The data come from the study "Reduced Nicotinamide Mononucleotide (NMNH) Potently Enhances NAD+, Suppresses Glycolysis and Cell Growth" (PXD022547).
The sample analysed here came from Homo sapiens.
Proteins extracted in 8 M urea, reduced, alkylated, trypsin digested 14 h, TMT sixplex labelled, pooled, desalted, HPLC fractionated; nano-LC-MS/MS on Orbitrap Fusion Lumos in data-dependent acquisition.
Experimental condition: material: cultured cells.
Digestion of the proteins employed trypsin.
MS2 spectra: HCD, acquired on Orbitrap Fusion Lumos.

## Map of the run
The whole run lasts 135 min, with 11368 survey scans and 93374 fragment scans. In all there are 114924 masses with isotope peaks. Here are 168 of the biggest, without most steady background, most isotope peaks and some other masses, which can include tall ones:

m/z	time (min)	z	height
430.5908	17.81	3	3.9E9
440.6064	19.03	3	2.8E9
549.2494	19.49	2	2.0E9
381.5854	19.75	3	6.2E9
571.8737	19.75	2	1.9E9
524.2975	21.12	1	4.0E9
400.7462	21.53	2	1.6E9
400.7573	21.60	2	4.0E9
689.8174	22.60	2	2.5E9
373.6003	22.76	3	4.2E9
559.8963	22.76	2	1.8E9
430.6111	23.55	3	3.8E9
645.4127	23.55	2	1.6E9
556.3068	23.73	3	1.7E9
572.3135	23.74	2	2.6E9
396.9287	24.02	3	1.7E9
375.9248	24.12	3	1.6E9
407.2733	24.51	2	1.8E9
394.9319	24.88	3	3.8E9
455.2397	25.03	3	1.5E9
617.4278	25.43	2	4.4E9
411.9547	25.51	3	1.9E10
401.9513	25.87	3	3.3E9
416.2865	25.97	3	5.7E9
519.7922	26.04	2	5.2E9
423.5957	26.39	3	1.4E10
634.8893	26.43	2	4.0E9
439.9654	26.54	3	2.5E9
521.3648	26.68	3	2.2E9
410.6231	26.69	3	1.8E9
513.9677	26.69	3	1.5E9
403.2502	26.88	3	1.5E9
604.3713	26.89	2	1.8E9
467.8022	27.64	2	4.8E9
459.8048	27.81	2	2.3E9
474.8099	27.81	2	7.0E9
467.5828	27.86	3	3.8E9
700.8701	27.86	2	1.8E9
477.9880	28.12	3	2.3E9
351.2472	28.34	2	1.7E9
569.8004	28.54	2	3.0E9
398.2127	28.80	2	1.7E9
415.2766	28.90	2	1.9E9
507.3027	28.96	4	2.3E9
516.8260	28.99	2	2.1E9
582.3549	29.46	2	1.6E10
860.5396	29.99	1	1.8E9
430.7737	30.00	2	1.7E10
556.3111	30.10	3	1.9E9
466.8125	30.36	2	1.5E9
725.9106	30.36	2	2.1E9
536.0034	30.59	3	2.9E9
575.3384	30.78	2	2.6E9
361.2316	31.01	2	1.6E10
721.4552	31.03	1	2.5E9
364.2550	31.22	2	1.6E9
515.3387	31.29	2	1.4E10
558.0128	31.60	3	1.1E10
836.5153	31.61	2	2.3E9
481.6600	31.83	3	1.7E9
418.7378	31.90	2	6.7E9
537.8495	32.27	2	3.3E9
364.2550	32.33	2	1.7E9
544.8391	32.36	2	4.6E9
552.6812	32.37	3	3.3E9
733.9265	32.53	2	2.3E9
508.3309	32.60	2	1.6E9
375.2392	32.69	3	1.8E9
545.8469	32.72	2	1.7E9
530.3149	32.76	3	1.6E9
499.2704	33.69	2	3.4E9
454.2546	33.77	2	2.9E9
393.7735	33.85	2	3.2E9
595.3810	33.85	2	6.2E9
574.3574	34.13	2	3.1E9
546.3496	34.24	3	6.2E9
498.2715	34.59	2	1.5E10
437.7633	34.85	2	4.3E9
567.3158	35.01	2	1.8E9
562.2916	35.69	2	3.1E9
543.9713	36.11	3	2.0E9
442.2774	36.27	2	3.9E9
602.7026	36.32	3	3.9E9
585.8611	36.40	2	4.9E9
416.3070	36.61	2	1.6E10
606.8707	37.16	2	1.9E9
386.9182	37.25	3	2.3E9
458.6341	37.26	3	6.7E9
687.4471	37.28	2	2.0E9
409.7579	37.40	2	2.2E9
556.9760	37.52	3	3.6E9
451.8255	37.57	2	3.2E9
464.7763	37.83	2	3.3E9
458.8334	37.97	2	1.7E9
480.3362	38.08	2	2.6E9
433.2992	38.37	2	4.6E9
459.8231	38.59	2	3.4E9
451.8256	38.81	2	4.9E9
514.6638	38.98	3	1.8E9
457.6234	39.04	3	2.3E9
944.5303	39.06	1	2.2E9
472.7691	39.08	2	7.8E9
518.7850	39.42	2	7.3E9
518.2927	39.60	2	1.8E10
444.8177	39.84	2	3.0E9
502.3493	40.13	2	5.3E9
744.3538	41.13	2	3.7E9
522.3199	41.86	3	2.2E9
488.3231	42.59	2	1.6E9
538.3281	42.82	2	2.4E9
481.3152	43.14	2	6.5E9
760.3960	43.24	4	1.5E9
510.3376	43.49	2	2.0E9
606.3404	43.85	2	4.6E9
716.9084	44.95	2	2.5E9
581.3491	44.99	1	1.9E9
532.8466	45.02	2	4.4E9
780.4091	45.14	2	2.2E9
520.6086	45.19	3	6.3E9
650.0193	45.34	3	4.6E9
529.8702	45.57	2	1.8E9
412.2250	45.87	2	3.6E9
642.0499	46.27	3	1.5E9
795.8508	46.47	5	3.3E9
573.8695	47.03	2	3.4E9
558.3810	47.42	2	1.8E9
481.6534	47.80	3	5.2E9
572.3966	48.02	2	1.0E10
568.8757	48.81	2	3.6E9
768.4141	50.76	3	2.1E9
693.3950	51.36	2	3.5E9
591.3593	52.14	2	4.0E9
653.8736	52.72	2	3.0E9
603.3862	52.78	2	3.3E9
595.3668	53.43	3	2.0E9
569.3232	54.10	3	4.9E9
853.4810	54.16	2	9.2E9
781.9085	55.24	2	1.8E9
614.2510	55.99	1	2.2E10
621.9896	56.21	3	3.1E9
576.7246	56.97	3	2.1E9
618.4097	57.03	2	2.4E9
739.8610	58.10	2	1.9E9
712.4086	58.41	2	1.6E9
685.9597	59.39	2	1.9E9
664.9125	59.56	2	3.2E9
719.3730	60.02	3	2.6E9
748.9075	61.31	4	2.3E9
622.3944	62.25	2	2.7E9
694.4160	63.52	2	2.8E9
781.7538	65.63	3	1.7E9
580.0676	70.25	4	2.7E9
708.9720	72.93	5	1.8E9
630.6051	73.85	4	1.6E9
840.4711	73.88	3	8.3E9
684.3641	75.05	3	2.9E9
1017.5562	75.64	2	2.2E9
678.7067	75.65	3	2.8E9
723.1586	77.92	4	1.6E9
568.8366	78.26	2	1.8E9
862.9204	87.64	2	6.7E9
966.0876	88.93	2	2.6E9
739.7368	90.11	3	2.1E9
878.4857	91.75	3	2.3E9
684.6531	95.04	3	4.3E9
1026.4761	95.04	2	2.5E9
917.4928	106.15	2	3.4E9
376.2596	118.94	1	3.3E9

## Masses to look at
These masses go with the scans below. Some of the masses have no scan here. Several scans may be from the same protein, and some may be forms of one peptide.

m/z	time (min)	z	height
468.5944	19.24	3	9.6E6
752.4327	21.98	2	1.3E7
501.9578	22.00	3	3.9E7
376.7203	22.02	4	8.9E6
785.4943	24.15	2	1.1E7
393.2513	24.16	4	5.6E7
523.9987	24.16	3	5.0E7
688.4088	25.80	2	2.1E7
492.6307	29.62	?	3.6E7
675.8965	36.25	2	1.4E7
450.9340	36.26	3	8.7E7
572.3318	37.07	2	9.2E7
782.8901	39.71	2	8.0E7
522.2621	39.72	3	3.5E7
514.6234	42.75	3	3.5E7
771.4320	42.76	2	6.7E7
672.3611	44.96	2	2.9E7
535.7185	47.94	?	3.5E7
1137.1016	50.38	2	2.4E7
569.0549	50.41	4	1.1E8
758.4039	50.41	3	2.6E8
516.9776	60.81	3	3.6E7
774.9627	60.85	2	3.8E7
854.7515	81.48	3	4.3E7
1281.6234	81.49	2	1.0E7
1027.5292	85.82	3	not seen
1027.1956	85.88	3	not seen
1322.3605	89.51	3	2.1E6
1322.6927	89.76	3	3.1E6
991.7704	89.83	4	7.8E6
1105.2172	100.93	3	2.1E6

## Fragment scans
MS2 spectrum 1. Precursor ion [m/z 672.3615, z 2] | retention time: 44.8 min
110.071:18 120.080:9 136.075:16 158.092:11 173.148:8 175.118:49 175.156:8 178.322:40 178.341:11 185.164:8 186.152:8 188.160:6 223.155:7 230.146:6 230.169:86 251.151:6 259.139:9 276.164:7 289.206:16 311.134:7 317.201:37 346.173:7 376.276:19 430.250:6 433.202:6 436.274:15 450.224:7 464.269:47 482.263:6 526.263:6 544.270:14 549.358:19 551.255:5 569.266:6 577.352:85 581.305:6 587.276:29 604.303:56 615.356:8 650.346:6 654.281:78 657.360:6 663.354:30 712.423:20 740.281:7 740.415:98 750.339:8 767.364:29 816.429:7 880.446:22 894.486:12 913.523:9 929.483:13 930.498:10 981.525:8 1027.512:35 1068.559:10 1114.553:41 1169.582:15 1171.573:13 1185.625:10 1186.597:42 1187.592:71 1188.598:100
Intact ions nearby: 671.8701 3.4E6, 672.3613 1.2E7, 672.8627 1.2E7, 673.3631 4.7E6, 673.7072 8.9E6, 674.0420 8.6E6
Fragment ions:
| m/z | ion |
|---|---|
| 175.118 | y1 |
| 276.164 | y2 |
| 450.224 | y4 |
| 604.303 | y6 |
| 767.364 | y7 |
| 880.446 | y8 |
| 1027.512 | y9 |
| 317.201 | b1 |
| 464.269 | b2 |
| 577.352 | b3 |
| 740.415 | b4 |
| 894.486 | b6 |
| 981.525 | b7 |
| 1068.559 | b8 |
| 158.092 | y1-NH3 |
| 259.139 | y2-NH3 |
| 346.173 | y3-NH3 |
| 433.202 | y4-NH3 |
| 587.276 | y6-NH3 |
| 750.339 | y7-NH3 |
| 289.206 | a1 |
| 436.274 | a2 |
| 549.358 | a3 |
| 712.423 | a4 |
| 663.354 | prec-H2O^2 |
| 120.080 | immonium F |
| 136.075 | immonium Y |
| 230.169 | whole tag |
Sequence: [TMT6plex]-SFLYPGSSTR
Estimated probability: 99%
Lower-ranked matches: -
Protein: Denticleless protein homolog (DTL, Q9NZJ0)

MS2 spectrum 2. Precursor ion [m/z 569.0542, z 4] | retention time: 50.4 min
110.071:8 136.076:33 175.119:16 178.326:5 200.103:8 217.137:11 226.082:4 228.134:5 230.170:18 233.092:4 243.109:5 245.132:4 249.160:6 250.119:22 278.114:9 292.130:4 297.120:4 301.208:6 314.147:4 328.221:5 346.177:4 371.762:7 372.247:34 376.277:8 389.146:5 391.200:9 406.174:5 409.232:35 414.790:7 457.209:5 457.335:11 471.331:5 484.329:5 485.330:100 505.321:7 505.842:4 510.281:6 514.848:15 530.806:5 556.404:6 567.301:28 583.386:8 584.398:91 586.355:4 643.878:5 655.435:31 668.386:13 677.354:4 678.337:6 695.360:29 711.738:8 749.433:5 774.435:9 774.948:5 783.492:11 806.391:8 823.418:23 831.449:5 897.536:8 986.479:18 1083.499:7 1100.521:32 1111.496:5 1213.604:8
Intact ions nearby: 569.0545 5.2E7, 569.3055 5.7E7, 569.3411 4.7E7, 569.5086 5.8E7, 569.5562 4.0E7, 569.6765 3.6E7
Fragment ions:
| m/z | ion |
|---|---|
| 175.119 | y1 |
| 409.232 | y3 |
| 510.281 | y4 |
| 567.301 | y5 |
| 695.360 | y6 |
| 823.418 | y7 |
| 986.479 | y8 |
| 1100.521 | y9 |
| 1213.604 | y10 |
| 301.208 | b1 |
| 372.247 | b2 |
| 485.330 | b3 |
| 584.398 | b4 |
| 655.435 | b5 |
| 783.492 | b6 |
| 897.536 | b7 |
| 677.354 | y6-H2O |
| 678.337 | y6-NH3 |
| 806.391 | y7-NH3 |
| 1083.499 | y9-NH3 |
| 457.335 | a3 |
| 556.404 | a4 |
| 200.103 | int. AQ |
| 228.134 | int. IN |
| 243.109 | int. QN |
| 250.119 | int. NY-CO |
| 278.114 | int. NY |
| 292.130 | int. YQ |
| 314.147 | int. AQN |
| 391.200 | int. NYI |
| 406.174 | int. QNY |
| 110.071 | immonium H |
| 136.076 | immonium Y |
| 230.170 | whole tag |
Sequence: [TMT6plex]-AALVAQNYINYQQGTPHR
Estimated probability: 99%
Lower-ranked matches: -
Protein: Latexin (LXN, Q9BS40)

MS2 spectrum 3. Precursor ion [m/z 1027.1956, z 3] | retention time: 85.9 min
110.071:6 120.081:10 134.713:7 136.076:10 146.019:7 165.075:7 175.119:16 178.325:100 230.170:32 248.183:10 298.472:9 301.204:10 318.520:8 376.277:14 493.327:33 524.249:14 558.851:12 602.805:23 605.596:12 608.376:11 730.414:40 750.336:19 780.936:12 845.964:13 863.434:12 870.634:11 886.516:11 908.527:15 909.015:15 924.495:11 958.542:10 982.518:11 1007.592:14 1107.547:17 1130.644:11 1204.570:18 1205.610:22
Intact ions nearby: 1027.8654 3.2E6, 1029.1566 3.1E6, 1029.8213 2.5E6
Fragment ions:
| m/z | ion |
|---|---|
| 175.119 | y1 |
| 524.249 | y4 |
| 750.336 | y6 |
| 863.434 | y7 |
| 1107.547 | y9 |
| 602.805 | y10^2 |
| 301.204 | b1 |
| 870.634 | b4 |
| 493.327 | b5^2 |
| 558.851 | b6^2 |
| 608.376 | b7^2 |
| 730.414 | b9^2 |
| 780.936 | b10^2 |
| 120.081 | immonium F |
| 230.170 | whole tag |
Sequence: [TMT6plex]-AVK[TMT6plex]LDMVEDTEGEPPFLPESFDR
Estimated probability: 99%
Lower-ranked matches: -
Protein: tRNA (cytosine(72)-C(5))-methyltransferase NSUN6 (NSUN6, Q8TEA1)

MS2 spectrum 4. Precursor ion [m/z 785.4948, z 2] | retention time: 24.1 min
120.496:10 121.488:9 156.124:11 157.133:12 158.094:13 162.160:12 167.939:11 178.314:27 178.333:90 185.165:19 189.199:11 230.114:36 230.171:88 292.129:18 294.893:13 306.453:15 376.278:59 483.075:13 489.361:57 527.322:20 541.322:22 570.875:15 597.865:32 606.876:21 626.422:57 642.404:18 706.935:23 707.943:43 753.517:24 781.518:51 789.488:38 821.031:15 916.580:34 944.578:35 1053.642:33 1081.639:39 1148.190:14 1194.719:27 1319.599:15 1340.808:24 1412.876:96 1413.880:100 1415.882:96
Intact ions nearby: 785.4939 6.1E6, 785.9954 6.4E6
Fragment ions:
| m/z | ion |
|---|---|
| 376.278 | y1 |
| 489.361 | y2 |
| 626.422 | y3 |
| 789.488 | y4 |
| 642.404 | y6^2 |
| 781.518 | b3 |
| 944.578 | b4 |
| 1081.639 | b5 |
| 541.322 | b5^2 |
| 1194.719 | b6 |
| 597.865 | b6^2 |
| 753.517 | a3 |
| 916.580 | a4 |
| 1053.642 | a5 |
| 230.171 | whole tag |
Sequence: [TMT6plex]-GHK[TMT6plex]YHLK[TMT6plex]
Estimated probability: 98%
Lower-ranked matches: -
Protein: Latexin (LXN, Q9BS40)

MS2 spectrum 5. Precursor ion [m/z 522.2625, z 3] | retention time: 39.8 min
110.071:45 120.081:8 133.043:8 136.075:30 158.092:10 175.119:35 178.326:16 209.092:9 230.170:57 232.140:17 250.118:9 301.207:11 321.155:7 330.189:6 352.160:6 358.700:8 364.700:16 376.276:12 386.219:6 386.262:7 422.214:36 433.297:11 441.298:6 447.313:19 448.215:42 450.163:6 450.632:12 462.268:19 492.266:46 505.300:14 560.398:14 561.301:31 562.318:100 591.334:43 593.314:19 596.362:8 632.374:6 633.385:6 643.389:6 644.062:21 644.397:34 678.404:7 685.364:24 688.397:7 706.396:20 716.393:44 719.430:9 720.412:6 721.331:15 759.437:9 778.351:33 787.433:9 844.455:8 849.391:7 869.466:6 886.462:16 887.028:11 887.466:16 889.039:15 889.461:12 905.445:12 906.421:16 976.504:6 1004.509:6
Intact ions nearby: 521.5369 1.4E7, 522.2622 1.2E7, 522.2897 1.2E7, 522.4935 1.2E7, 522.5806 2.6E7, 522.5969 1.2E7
Fragment ions:
| m/z | ion |
|---|---|
| 175.119 | y1 |
| 232.140 | y2 |
| 448.215 | y4 |
| 561.301 | y5 |
| 721.331 | y6 |
| 778.351 | y7 |
| 849.391 | y8 |
| 906.421 | y9 |
| 301.207 | b1 |
| 505.300 | b3 |
| 562.318 | b4 |
| 716.393 | b6 |
| 787.433 | b7 |
| 844.455 | b8 |
| 158.092 | y1-NH3 |
| 352.160 | y6-H2O^2 |
| 688.397 | a6 |
| 759.437 | a7 |
| 120.081 | immonium F |
| 133.043 | immonium C(cam) |
| 230.170 | whole tag |
Sequence: [TMT6plex]-AFGGPGAGC[Carbamidomethyl]ISEGR
Estimated probability: 99%
Lower-ranked matches: -
Protein: Fructosamine-3-kinase (FN3K, Q9H479)

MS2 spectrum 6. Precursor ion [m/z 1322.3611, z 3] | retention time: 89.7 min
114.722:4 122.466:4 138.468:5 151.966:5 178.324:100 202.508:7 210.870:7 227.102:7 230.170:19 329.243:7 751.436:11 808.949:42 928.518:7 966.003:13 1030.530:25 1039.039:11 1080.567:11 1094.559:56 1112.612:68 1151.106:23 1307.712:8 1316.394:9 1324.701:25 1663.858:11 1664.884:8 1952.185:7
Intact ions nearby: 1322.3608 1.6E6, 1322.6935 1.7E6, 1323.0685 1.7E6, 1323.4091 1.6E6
Fragment ions:
| m/z | ion |
|---|---|
| 928.518 | y8 |
| 1112.612 | y10 |
| 1324.701 | y12 |
| 1663.858 | y15 |
| 329.243 | b1 |
| 751.436 | b10^2 |
| 808.949 | b11^2 |
| 966.003 | b14^2 |
| 1030.530 | b15^2 |
| 1094.559 | b16^2 |
| 1151.106 | b17^2 |
| 227.102 | int. PE |
| 230.170 | whole tag |
Sequence: [TMT6plex]-VASEAQK[TMT6plex]VTEDGEQEQIPELPDPSLEMGILPR selected as M+1
Estimated probability: 90%
Lower-ranked matches: -
Protein: DNA polymerase alpha catalytic subunit (POLA1, P09884)

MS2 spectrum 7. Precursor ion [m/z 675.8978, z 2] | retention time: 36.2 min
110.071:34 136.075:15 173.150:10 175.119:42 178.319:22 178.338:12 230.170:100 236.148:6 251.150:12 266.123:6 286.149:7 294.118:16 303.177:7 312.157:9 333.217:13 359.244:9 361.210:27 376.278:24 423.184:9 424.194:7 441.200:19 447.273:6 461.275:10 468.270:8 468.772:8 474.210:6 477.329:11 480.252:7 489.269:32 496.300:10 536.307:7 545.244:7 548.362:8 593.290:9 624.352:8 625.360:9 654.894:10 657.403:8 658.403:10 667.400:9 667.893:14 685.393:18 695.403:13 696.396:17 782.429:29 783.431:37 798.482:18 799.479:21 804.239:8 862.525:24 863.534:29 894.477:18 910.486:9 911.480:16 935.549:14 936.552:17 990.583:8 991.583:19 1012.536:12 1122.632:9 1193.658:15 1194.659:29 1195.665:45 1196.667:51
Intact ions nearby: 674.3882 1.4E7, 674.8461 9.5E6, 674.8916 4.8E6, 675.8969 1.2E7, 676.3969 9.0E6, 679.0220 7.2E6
Fragment ions:
| m/z | ion |
|---|---|
| 175.119 | y1 |
| 303.177 | y2 |
| 862.525 | y7 |
| 990.583 | y8 |
| 361.210 | b1 |
| 489.269 | b2 |
| 685.393 | b4 |
| 798.482 | b5 |
| 468.270 | b6^2 |
| 286.149 | y2-NH3 |
| 333.217 | a1 |
| 461.275 | a2 |
| 447.273 | int. PVIH |
| 110.071 | immonium H |
| 230.170 | whole tag |
| 468.772 | b6^2 13C |
Sequence: [TMT6plex]-MQPVIHLQR
Estimated probability: 99%
Lower-ranked matches: -
Protein: Kinetochore-associated protein NSL1 homolog (NSL1, Q96IY1)

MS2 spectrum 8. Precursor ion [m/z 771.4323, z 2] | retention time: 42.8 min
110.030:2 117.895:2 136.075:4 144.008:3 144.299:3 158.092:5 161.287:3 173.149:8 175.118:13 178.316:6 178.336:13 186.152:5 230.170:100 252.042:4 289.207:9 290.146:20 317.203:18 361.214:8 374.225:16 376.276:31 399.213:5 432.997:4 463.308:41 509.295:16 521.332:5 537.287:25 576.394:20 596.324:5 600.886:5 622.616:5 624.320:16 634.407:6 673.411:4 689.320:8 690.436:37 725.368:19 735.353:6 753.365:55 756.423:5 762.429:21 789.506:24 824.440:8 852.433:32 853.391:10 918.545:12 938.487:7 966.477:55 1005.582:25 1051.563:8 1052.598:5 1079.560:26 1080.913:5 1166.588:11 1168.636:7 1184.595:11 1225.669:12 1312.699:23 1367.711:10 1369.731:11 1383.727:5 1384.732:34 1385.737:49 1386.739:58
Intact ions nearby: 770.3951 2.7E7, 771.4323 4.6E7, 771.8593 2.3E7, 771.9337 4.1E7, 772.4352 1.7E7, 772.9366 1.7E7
Fragment ions:
| m/z | ion |
|---|---|
| 376.276 | y1 |
| 463.308 | y2 |
| 576.394 | y3 |
| 690.436 | y4 |
| 789.506 | y5 |
| 918.545 | y6 |
| 1005.582 | y7 |
| 1168.636 | y8 |
| 1225.669 | y9 |
| 317.203 | b1 |
| 374.225 | b2 |
| 537.287 | b3 |
| 624.320 | b4 |
| 753.365 | b5 |
| 852.433 | b6 |
| 966.477 | b7 |
| 1079.560 | b8 |
| 1166.588 | b9 |
| 673.411 | y4-NH3 |
| 735.353 | b5-H2O |
| 289.207 | a1 |
| 509.295 | a3 |
| 596.324 | a4 |
| 725.368 | a5 |
| 824.440 | a6 |
| 1051.563 | a8 |
| 762.429 | prec-H2O^2 |
| 136.075 | immonium Y |
| 230.170 | whole tag |
Sequence: [TMT6plex]-SGYSEVNLSK[TMT6plex]
Estimated probability: 99%
Lower-ranked matches: -
Protein: DNA polymerase alpha catalytic subunit (POLA1, P09884)

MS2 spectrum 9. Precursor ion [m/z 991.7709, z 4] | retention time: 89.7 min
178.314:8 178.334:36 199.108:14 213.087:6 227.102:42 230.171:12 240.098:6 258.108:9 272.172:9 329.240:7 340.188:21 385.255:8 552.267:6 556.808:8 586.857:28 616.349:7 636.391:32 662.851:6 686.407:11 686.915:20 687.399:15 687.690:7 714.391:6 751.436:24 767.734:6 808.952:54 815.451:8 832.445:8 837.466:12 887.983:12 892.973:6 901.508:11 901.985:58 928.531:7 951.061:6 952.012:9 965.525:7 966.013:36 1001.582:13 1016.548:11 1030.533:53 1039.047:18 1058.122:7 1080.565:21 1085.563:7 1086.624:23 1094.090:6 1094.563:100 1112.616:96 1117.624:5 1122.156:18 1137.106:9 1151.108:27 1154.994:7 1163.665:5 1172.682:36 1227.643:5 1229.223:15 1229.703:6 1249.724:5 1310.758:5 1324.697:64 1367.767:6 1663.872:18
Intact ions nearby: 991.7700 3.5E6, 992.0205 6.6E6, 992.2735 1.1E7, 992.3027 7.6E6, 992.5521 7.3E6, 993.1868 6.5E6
Fragment ions:
| m/z | ion |
|---|---|
| 272.172 | y2 |
| 385.255 | y3 |
| 686.407 | y6 |
| 928.531 | y8 |
| 1112.616 | y10 |
| 556.808 | y10^2 |
| 1227.643 | y11 |
| 1324.697 | y12 |
| 662.851 | y12^2 |
| 1663.872 | y15 |
| 832.445 | y15^2 |
| 329.240 | b1 |
| 616.349 | b4 |
| 687.399 | b5 |
| 815.451 | b6 |
| 586.857 | b7^2 |
| 636.391 | b8^2 |
| 686.915 | b9^2 |
| 751.436 | b10^2 |
| 808.952 | b11^2 |
| 837.466 | b12^2 |
| 901.985 | b13^2 |
| 966.013 | b14^2 |
| 1030.533 | b15^2 |
| 1094.563 | b16^2 |
| 1151.108 | b17^2 |
| 892.973 | b13-H2O^2 |
| 1085.563 | b16-H2O^2 |
| 199.108 | int. PE-CO |
| 213.087 | int. PD |
| 227.102 | int. PE |
| 240.098 | int. EQ-H2O |
| 258.108 | int. EQ |
| 340.188 | int. IPE |
| 552.267 | int. PELPD |
| 230.171 | whole tag |
Sequence: [TMT6plex]-VASEAQK[TMT6plex]VTEDGEQEQIPELPDPSLEMGILPR
Estimated probability: 99%
Lower-ranked matches: -
Protein: DNA polymerase alpha catalytic subunit (POLA1, P09884)

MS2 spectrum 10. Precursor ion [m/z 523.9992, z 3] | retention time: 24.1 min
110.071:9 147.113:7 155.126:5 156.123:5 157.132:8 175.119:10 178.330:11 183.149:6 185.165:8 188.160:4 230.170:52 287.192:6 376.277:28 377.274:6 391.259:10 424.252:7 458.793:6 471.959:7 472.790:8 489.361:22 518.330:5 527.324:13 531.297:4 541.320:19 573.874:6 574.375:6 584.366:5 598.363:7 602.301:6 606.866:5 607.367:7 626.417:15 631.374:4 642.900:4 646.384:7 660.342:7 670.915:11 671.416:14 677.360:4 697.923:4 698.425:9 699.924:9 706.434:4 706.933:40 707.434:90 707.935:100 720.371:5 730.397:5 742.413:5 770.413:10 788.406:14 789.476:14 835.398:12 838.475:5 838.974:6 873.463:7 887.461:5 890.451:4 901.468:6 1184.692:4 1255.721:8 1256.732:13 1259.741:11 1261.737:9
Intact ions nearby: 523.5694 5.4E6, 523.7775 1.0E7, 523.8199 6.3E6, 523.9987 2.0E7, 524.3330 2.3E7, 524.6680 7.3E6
The same neutral mass as scan 4, at another charge and at about the same time. The peaks in common include that scan's b5^2, y1, y2, y3 and y4.
Fragment ions:
| m/z | ion |
|---|---|
| 376.277 | y1 |
| 489.361 | y2 |
| 626.417 | y3 |
| 789.476 | y4 |
| 573.874 | y5^2 |
| 287.192 | b1 |
| 424.252 | b2 |
| 391.259 | b3^2 |
| 472.790 | b4^2 |
| 541.320 | b5^2 |
| 518.330 | prec-NH3^3 |
| 110.071 | immonium H |
| 230.170 | whole tag |
| 574.375 | y5^2 13C |
Sequence: [TMT6plex]-GHK[TMT6plex]YHLK[TMT6plex]
Estimated probability: 99%
Lower-ranked matches: -
Protein: Latexin (LXN, Q9BS40)

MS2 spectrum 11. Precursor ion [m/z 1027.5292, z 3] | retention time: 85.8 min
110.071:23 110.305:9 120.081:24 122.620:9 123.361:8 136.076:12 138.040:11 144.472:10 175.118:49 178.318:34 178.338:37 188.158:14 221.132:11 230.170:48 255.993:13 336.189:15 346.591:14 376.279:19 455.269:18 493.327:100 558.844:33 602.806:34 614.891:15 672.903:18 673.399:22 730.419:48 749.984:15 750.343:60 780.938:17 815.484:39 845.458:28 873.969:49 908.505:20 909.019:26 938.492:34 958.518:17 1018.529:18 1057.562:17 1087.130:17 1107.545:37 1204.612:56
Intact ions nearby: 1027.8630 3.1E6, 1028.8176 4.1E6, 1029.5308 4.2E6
Fragment ions:
| m/z | ion |
|---|---|
| 175.118 | y1 |
| 750.343 | y6 |
| 1107.545 | y9 |
| 1204.612 | y10 |
| 602.806 | y10^2 |
| 493.327 | b5^2 |
| 558.844 | b6^2 |
| 672.903 | b8^2 |
| 730.419 | b9^2 |
| 780.938 | b10^2 |
| 845.458 | b11^2 |
| 873.969 | b12^2 |
| 938.492 | b13^2 |
| 120.081 | immonium F |
| 230.170 | whole tag |
| 673.399 | b8^2 13C |
Sequence: [TMT6plex]-AVK[TMT6plex]LDMVEDTEGEPPFLPESFDR selected as M+1
Estimated probability: 99%
Lower-ranked matches: -
Protein: tRNA (cytosine(72)-C(5))-methyltransferase NSUN6 (NSUN6, Q8TEA1)

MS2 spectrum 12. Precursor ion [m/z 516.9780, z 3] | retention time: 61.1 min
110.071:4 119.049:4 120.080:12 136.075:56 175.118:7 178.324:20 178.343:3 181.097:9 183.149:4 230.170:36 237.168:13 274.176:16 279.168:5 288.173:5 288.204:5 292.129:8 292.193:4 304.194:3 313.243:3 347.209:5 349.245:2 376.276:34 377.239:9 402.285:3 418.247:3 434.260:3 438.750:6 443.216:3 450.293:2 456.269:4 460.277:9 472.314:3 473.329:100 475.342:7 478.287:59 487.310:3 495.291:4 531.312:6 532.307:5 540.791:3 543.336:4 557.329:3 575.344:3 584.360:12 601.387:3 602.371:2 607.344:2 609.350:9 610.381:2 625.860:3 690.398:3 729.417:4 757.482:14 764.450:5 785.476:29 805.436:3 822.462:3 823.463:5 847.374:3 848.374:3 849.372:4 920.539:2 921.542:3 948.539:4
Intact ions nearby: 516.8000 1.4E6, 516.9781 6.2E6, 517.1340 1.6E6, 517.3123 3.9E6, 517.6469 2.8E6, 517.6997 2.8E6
Fragment ions:
| m/z | ion |
|---|---|
| 376.276 | y1 |
| 473.329 | y2 |
| 237.168 | y2^2 |
| 601.387 | y3 |
| 764.450 | y4 |
| 377.239 | b1 |
| 478.287 | b2 |
| 575.344 | b3 |
| 785.476 | b5 |
| 948.539 | b6 |
| 584.360 | y3-NH3 |
| 460.277 | b2-H2O |
| 557.329 | b3-H2O |
| 349.245 | a1 |
| 450.293 | a2 |
| 757.482 | a5 |
| 920.539 | a6 |
| 292.129 | int. YQ |
| 120.080 | immonium F |
| 136.075 | immonium Y |
| 230.170 | whole tag |
| 921.542 | a6 13C |
Sequence: [TMT6plex]-FTPPIYQPK[TMT6plex]
Estimated probability: 99%
Lower-ranked matches: -
Protein: Large ribosomal subunit protein mL45 (MRPL45, Q9BRJ2)

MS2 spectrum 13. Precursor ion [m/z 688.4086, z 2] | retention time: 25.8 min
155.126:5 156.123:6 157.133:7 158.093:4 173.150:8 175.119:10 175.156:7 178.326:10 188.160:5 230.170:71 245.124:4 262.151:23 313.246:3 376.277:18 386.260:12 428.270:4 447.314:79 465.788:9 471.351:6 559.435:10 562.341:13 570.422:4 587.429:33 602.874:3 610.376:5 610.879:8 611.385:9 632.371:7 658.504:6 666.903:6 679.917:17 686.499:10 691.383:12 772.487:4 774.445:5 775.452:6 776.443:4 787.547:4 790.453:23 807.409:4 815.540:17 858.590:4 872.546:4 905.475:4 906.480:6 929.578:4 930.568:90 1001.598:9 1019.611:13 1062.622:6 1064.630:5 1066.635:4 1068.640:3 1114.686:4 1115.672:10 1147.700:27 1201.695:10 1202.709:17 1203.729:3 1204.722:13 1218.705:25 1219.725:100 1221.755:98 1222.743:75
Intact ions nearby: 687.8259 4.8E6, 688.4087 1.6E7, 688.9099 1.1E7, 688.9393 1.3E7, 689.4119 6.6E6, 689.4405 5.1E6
Fragment ions:
| m/z | ion |
|---|---|
| 175.119 | y1 |
| 262.151 | y2 |
| 905.475 | y8 |
| 471.351 | b2 |
| 570.422 | b3 |
| 872.546 | b6 |
| 1114.686 | b8 |
| 1201.695 | b9 |
| 158.093 | y1-NH3 |
| 245.124 | y2-NH3 |
| 230.170 | whole tag |
Sequence: IK[TMT6plex]VSNTLESR
Estimated probability: 65%
Lower-ranked matches: -
Protein: V-type proton ATPase subunit E 1 (ATP6V1E1, P36543) (or a close relative), if the peptide is right

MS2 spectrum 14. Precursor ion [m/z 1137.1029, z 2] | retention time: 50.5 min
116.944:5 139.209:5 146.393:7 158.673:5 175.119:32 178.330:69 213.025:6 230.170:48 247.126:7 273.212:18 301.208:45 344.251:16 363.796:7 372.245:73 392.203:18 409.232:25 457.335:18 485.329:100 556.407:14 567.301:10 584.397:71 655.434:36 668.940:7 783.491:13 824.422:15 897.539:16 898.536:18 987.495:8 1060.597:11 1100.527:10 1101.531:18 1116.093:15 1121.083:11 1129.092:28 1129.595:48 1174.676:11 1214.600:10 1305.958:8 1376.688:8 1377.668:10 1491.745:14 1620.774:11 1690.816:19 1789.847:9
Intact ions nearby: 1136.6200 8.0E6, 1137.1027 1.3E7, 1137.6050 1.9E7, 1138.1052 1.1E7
Same neutral mass as scan 2, in a different charge state and at about the same time. Recurring here: scan 2's b4, b5, b6, b7, y1, y3, y5 and y9.
Fragment ions:
| m/z | ion |
|---|---|
| 175.119 | y1 |
| 409.232 | y3 |
| 567.301 | y5 |
| 1100.527 | y9 |
| 301.208 | b1 |
| 372.245 | b2 |
| 485.329 | b3 |
| 584.397 | b4 |
| 655.434 | b5 |
| 783.491 | b6 |
| 897.539 | b7 |
| 1060.597 | b8 |
| 392.203 | y3-NH3 |
| 273.212 | a1 |
| 344.251 | a2 |
| 457.335 | a3 |
| 556.407 | a4 |
| 230.170 | whole tag |
| 898.536 | b7 13C |
Sequence: [TMT6plex]-AALVAQNYINYQQGTPHR
Estimated probability: 99%
Lower-ranked matches: -
Protein: Latexin (LXN, Q9BS40)

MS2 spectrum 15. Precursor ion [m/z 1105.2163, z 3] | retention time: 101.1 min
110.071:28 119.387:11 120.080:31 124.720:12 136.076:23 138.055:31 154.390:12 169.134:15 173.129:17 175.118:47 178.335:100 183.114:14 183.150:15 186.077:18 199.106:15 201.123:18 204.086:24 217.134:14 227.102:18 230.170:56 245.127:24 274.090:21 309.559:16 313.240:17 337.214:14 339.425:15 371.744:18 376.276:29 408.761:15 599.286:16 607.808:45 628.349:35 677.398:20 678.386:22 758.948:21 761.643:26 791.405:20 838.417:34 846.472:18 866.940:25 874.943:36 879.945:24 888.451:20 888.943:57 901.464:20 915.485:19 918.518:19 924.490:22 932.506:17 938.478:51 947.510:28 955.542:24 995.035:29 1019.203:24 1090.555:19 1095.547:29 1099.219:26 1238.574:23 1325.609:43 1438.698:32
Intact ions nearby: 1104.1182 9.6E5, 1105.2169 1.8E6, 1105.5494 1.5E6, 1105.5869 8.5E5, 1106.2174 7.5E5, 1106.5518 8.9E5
Fragment ions: -
Sequence: unidentified

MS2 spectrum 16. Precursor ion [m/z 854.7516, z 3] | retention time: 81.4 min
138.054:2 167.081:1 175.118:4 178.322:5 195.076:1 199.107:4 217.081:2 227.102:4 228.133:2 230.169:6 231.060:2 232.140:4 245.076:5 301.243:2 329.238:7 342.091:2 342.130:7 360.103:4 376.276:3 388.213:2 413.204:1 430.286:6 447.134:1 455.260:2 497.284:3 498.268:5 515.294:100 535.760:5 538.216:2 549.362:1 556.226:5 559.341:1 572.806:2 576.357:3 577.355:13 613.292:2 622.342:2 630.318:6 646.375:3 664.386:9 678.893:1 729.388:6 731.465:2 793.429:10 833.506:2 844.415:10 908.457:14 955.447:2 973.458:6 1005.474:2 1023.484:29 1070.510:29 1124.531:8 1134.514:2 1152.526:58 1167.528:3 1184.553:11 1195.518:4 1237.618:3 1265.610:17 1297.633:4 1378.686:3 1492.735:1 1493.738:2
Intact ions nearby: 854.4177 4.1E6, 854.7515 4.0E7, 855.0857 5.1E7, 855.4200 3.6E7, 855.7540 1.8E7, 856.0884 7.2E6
Fragment ions:
| m/z | ion |
|---|---|
| 175.118 | y1 |
| 232.140 | y2 |
| 515.294 | y5 |
| 630.318 | y6 |
| 729.388 | y7 |
| 844.415 | y8 |
| 973.458 | y9 |
| 1070.510 | y10 |
| 535.760 | y10^2 |
| 1184.553 | y11 |
| 1297.633 | y12 |
| 329.238 | b1 |
| 430.286 | b2 |
| 577.355 | b3 |
| 664.386 | b4 |
| 793.429 | b5 |
| 908.457 | b6 |
| 1023.484 | b7 |
| 1152.526 | b8 |
| 1265.610 | b9 |
| 1378.686 | b10 |
| 1492.735 | b11 |
| 497.284 | y5-H2O |
| 498.268 | y5-NH3 |
| 613.292 | y6-NH3 |
| 955.447 | y9-H2O |
| 1167.528 | y11-NH3 |
| 559.341 | b3-H2O |
| 646.375 | b4-H2O |
| 1005.474 | b7-H2O |
| 1134.514 | b8-H2O |
| 301.243 | a1 |
| 549.362 | a3 |
| 1124.531 | a8 |
| 1237.618 | a9 |
| 199.107 | int. PE-CO |
| 217.081 | int. SE |
| 227.102 | int. PE |
| 228.133 | int. IN |
| 231.060 | int. DD |
| 245.076 | int. ED |
| 342.091 | int. EDD-H2O |
| 342.130 | int. PED |
| 360.103 | int. EDD |
| 447.134 | int. SEDD |
| 556.226 | int. PEDVD |
| 230.169 | whole tag |
| 1493.738 | b11 13C |
Sequence: [TMT6plex]-VTFSEDDEIINPEDVDPSVGR
Estimated probability: 99%
Lower-ranked matches: -
Protein: Nuclear inhibitor of protein phosphatase 1 (PPP1R8, Q12972)

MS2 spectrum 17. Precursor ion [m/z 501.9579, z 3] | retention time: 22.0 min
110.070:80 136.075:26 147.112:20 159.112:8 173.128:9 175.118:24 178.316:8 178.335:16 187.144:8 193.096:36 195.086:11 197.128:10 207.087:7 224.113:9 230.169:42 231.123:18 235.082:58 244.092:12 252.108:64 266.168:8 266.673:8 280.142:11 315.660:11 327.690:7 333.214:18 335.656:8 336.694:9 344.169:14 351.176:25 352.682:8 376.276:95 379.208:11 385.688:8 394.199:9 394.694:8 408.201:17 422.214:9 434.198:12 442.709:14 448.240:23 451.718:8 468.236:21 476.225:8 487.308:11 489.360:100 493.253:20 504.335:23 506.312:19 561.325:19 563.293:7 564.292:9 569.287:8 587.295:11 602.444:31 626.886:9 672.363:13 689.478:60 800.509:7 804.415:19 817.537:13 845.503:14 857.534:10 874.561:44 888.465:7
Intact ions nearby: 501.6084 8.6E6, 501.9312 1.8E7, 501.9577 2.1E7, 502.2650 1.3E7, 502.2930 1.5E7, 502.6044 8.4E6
Fragment ions:
| m/z | ion |
|---|---|
| 376.276 | y1 |
| 489.360 | y2 |
| 602.444 | y3 |
| 689.478 | y4 |
| 817.537 | y5 |
| 874.561 | y6 |
| 506.312 | y7^2 |
| 626.886 | y10^2 |
| 252.108 | b2 |
| 351.176 | b3 |
| 422.214 | b4 |
| 493.253 | b5 |
| 315.660 | b6^2 |
| 344.169 | b7^2 |
| 408.201 | b8^2 |
| 451.718 | b9^2 |
| 800.509 | y5-NH3 |
| 857.534 | y6-NH3 |
| 235.082 | b2-NH3 |
| 476.225 | b5-NH3 |
| 335.656 | b7-NH3^2 |
| 442.709 | b9-H2O^2 |
| 224.113 | a2 |
| 195.086 | int. HG |
| 280.142 | int. AAH |
| 379.208 | int. HVAA |
| 110.070 | immonium H |
| 230.169 | whole tag |
Sequence: NHVAAHGQSLLK[TMT6plex]
Estimated probability: 99%
Lower-ranked matches: -
Protein: Chromosome alignment-maintaining phosphoprotein 1 (CHAMP1, Q96JM3)

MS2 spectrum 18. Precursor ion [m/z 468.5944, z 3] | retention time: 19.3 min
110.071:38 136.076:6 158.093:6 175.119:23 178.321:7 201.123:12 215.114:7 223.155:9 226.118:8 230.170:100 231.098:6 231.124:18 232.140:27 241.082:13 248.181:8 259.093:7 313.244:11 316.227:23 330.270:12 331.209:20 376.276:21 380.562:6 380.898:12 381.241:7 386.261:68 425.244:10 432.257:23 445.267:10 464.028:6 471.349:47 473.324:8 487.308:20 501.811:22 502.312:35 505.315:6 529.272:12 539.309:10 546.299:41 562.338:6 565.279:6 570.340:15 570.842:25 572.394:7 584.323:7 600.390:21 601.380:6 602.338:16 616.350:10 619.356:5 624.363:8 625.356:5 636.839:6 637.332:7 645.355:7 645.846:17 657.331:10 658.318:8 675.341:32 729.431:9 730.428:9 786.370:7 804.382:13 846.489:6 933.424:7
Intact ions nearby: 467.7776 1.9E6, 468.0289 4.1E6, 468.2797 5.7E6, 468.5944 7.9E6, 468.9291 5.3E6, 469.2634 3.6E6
Fragment ions:
| m/z | ion |
|---|---|
| 175.119 | y1 |
| 232.140 | y2 |
| 331.209 | y3 |
| 432.257 | y4 |
| 546.299 | y5 |
| 675.341 | y6 |
| 804.382 | y7 |
| 933.424 | y8 |
| 645.846 | y9^2 |
| 471.349 | b2 |
| 600.390 | b3 |
| 729.431 | b4 |
| 158.093 | y1-NH3 |
| 215.114 | y2-NH3 |
| 529.272 | y5-NH3 |
| 657.331 | y6-H2O |
| 658.318 | y6-NH3 |
| 786.370 | y7-H2O |
| 636.839 | y9-H2O^2 |
| 637.332 | y9-NH3^2 |
| 572.394 | a3 |
| 616.350 | int. K[TMT6plex]EE |
| 230.170 | whole tag |
Sequence: LK[TMT6plex]EEENTVGR
Estimated probability: 99%
Lower-ranked matches: -
Protein: Fructosamine-3-kinase (FN3K, Q9H479)

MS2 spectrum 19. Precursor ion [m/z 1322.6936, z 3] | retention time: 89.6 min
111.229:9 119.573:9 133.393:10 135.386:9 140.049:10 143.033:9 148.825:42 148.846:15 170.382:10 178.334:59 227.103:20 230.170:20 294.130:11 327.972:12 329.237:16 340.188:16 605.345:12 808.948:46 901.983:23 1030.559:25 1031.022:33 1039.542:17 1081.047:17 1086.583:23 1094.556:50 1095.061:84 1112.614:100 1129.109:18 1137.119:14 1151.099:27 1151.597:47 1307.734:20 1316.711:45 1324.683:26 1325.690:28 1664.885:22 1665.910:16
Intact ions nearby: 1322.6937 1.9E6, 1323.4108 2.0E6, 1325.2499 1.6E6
Fragment ions:
| m/z | ion |
|---|---|
| 1112.614 | y10 |
| 1324.683 | y12 |
| 329.237 | b1 |
| 808.948 | b11^2 |
| 901.983 | b13^2 |
| 1094.556 | b16^2 |
| 1151.099 | b17^2 |
| 340.188 | int. IPE |
| 230.170 | whole tag |
| 1095.061 | b16^2 13C |
| 1151.597 | b17^2 13C |
| 1325.690 | y12 13C |
Sequence: [TMT6plex]-VASEAQK[TMT6plex]VTEDGEQEQIPELPDPSLEMGILPR selected as M+2
Estimated probability: 60%
Lower-ranked matches: -
Protein: DNA polymerase alpha catalytic subunit (POLA1, P09884), if the peptide is right

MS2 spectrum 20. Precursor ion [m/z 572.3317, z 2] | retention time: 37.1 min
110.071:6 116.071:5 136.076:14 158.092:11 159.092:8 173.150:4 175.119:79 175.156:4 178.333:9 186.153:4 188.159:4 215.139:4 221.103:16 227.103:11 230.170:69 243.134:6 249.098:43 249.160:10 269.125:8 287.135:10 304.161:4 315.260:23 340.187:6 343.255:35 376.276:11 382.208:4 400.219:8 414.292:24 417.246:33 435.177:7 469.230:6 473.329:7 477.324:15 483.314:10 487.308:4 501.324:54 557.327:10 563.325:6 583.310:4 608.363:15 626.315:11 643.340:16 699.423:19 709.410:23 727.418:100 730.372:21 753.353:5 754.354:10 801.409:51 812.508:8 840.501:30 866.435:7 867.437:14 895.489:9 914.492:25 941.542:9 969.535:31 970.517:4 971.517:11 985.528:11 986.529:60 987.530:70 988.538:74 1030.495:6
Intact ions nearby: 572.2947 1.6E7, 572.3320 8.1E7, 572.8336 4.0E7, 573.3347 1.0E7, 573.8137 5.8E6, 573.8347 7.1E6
Fragment ions:
| m/z | ion |
|---|---|
| 175.119 | y1 |
| 304.161 | y2 |
| 417.246 | y3 |
| 643.340 | y5 |
| 730.372 | y6 |
| 801.409 | y7 |
| 343.255 | b1 |
| 414.292 | b2 |
| 501.324 | b3 |
| 727.418 | b5 |
| 840.501 | b6 |
| 969.535 | b7 |
| 158.092 | y1-NH3 |
| 287.135 | y2-NH3 |
| 400.219 | y3-NH3 |
| 626.315 | y5-NH3 |
| 483.314 | b3-H2O |
| 709.410 | b5-H2O |
| 315.260 | a1 |
| 473.329 | a3 |
| 699.423 | a5 |
| 812.508 | a6 |
| 563.325 | prec-H2O^2 |
| 215.139 | int. EL-CO |
| 227.103 | int. PE |
| 243.134 | int. EL |
| 340.187 | int. PEL |
| 469.230 | int. PELE |
| 230.170 | whole tag |
Sequence: [TMT6plex]-LASPELER
Estimated probability: 99%
Lower-ranked matches: -
Protein: Transcription factor JunD (JUND, P17535) (or a close relative)

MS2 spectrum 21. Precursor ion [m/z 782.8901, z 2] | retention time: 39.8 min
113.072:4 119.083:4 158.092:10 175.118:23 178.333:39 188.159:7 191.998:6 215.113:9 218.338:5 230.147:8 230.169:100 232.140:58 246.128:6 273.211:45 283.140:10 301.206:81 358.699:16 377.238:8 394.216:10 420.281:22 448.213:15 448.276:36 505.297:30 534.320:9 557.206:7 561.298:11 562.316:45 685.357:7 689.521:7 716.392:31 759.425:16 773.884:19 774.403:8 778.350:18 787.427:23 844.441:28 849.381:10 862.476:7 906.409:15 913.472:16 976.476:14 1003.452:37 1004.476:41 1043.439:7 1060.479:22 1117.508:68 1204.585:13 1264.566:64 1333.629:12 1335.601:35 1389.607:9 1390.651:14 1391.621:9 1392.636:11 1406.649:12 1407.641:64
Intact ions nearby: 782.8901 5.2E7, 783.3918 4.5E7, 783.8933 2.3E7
The same neutral mass as scan 5, at another charge and at about the same time. The peaks in common include that scan's b8, y1, y2, y4, y5, y7, y8 and y9.
Fragment ions:
| m/z | ion |
|---|---|
| 175.118 | y1 |
| 232.140 | y2 |
| 448.213 | y4 |
| 561.298 | y5 |
| 778.350 | y7 |
| 849.381 | y8 |
| 906.409 | y9 |
| 1003.452 | y10 |
| 1060.479 | y11 |
| 1117.508 | y12 |
| 1264.566 | y13 |
| 301.206 | b1 |
| 448.276 | b2 |
| 505.297 | b3 |
| 562.316 | b4 |
| 716.392 | b6 |
| 787.427 | b7 |
| 844.441 | b8 |
| 1004.476 | b9 |
| 1204.585 | b11 |
| 1333.629 | b12 |
| 1390.651 | b13 |
| 158.092 | y1-NH3 |
| 215.113 | y2-NH3 |
| 1043.439 | y11-NH3 |
| 273.211 | a1 |
| 420.281 | a2 |
| 534.320 | a4 |
| 773.884 | prec-H2O^2 |
| 283.140 | int. GPGA |
| 230.169 | whole tag |
Sequence: [TMT6plex]-AFGGPGAGC[Carbamidomethyl]ISEGR
Estimated probability: 99%
Lower-ranked matches: -
Protein: Fructosamine-3-kinase (FN3K, Q9H479)

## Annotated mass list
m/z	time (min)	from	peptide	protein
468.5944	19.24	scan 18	LK[TMT6plex]EEENTVGR	FN3K
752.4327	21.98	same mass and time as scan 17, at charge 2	NHVAAHGQSLLK[TMT6plex]	CHAMP1
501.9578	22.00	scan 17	NHVAAHGQSLLK[TMT6plex]	CHAMP1
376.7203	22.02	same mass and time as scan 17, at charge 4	NHVAAHGQSLLK[TMT6plex]	CHAMP1
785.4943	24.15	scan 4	[TMT6plex]-GHK[TMT6plex]YHLK[TMT6plex]	LXN
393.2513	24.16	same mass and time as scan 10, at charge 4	[TMT6plex]-GHK[TMT6plex]YHLK[TMT6plex]	LXN
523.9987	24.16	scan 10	[TMT6plex]-GHK[TMT6plex]YHLK[TMT6plex]	LXN
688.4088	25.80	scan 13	IK[TMT6plex]VSNTLESR (uncertain)	ATP6V1E1 (or a close relative), if the peptide is right
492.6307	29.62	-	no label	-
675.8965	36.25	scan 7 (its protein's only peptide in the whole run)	[TMT6plex]-MQPVIHLQR	NSL1 (rests on one peptide)
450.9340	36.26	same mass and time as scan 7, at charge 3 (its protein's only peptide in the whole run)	[TMT6plex]-MQPVIHLQR	NSL1 (rests on one peptide)
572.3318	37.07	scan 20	[TMT6plex]-LASPELER	JUND (or a close relative)
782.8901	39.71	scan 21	[TMT6plex]-AFGGPGAGC[Carbamidomethyl]ISEGR	FN3K
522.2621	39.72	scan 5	[TMT6plex]-AFGGPGAGC[Carbamidomethyl]ISEGR	FN3K
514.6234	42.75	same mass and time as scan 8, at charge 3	[TMT6plex]-SGYSEVNLSK[TMT6plex]	POLA1
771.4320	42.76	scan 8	[TMT6plex]-SGYSEVNLSK[TMT6plex]	POLA1
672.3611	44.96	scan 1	[TMT6plex]-SFLYPGSSTR	DTL
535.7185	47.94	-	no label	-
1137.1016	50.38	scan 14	[TMT6plex]-AALVAQNYINYQQGTPHR	LXN
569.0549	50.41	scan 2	[TMT6plex]-AALVAQNYINYQQGTPHR	LXN
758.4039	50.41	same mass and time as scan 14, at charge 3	[TMT6plex]-AALVAQNYINYQQGTPHR	LXN
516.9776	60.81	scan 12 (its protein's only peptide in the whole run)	[TMT6plex]-FTPPIYQPK[TMT6plex]	MRPL45 (rests on one peptide)
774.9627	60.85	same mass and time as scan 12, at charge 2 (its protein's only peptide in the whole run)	[TMT6plex]-FTPPIYQPK[TMT6plex]	MRPL45 (rests on one peptide)
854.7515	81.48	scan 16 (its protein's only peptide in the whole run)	[TMT6plex]-VTFSEDDEIINPEDVDPSVGR	PPP1R8 (rests on one peptide)
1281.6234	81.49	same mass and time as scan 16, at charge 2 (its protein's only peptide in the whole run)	[TMT6plex]-VTFSEDDEIINPEDVDPSVGR	PPP1R8 (rests on one peptide)
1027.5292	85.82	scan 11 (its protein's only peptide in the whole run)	[TMT6plex]-AVK[TMT6plex]LDMVEDTEGEPPFLPESFDR selected as M+1	NSUN6 (rests on one peptide)
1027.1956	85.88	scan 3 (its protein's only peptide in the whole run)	[TMT6plex]-AVK[TMT6plex]LDMVEDTEGEPPFLPESFDR	NSUN6 (rests on one peptide)
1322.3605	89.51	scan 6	[TMT6plex]-VASEAQK[TMT6plex]VTEDGEQEQIPELPDPSLEMGILPR selected as M+1	POLA1
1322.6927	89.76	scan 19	[TMT6plex]-VASEAQK[TMT6plex]VTEDGEQEQIPELPDPSLEMGILPR selected as M+2 (uncertain)	POLA1, if the peptide is right
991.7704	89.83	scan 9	[TMT6plex]-VASEAQK[TMT6plex]VTEDGEQEQIPELPDPSLEMGILPR	POLA1
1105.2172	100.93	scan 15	no label	-

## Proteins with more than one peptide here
- Scans 2, 4, 10 and 14: 2 peptides of Latexin (LXN, Q9BS40). These scans cover residues 13-30 and 49-55 of its 222 residues.
- Scans 5, 18 and 21: 2 peptides of Fructosamine-3-kinase (FN3K, Q9H479). These scans cover residues 16-29 and 121-130 of its 309 residues.
- Scans 6, 8 and 9: 2 peptides of DNA polymerase alpha catalytic subunit (POLA1, P09884). These scans cover residues 882-913 and 1444-1453 of its 1462 residues. Scan 19 may belong here too.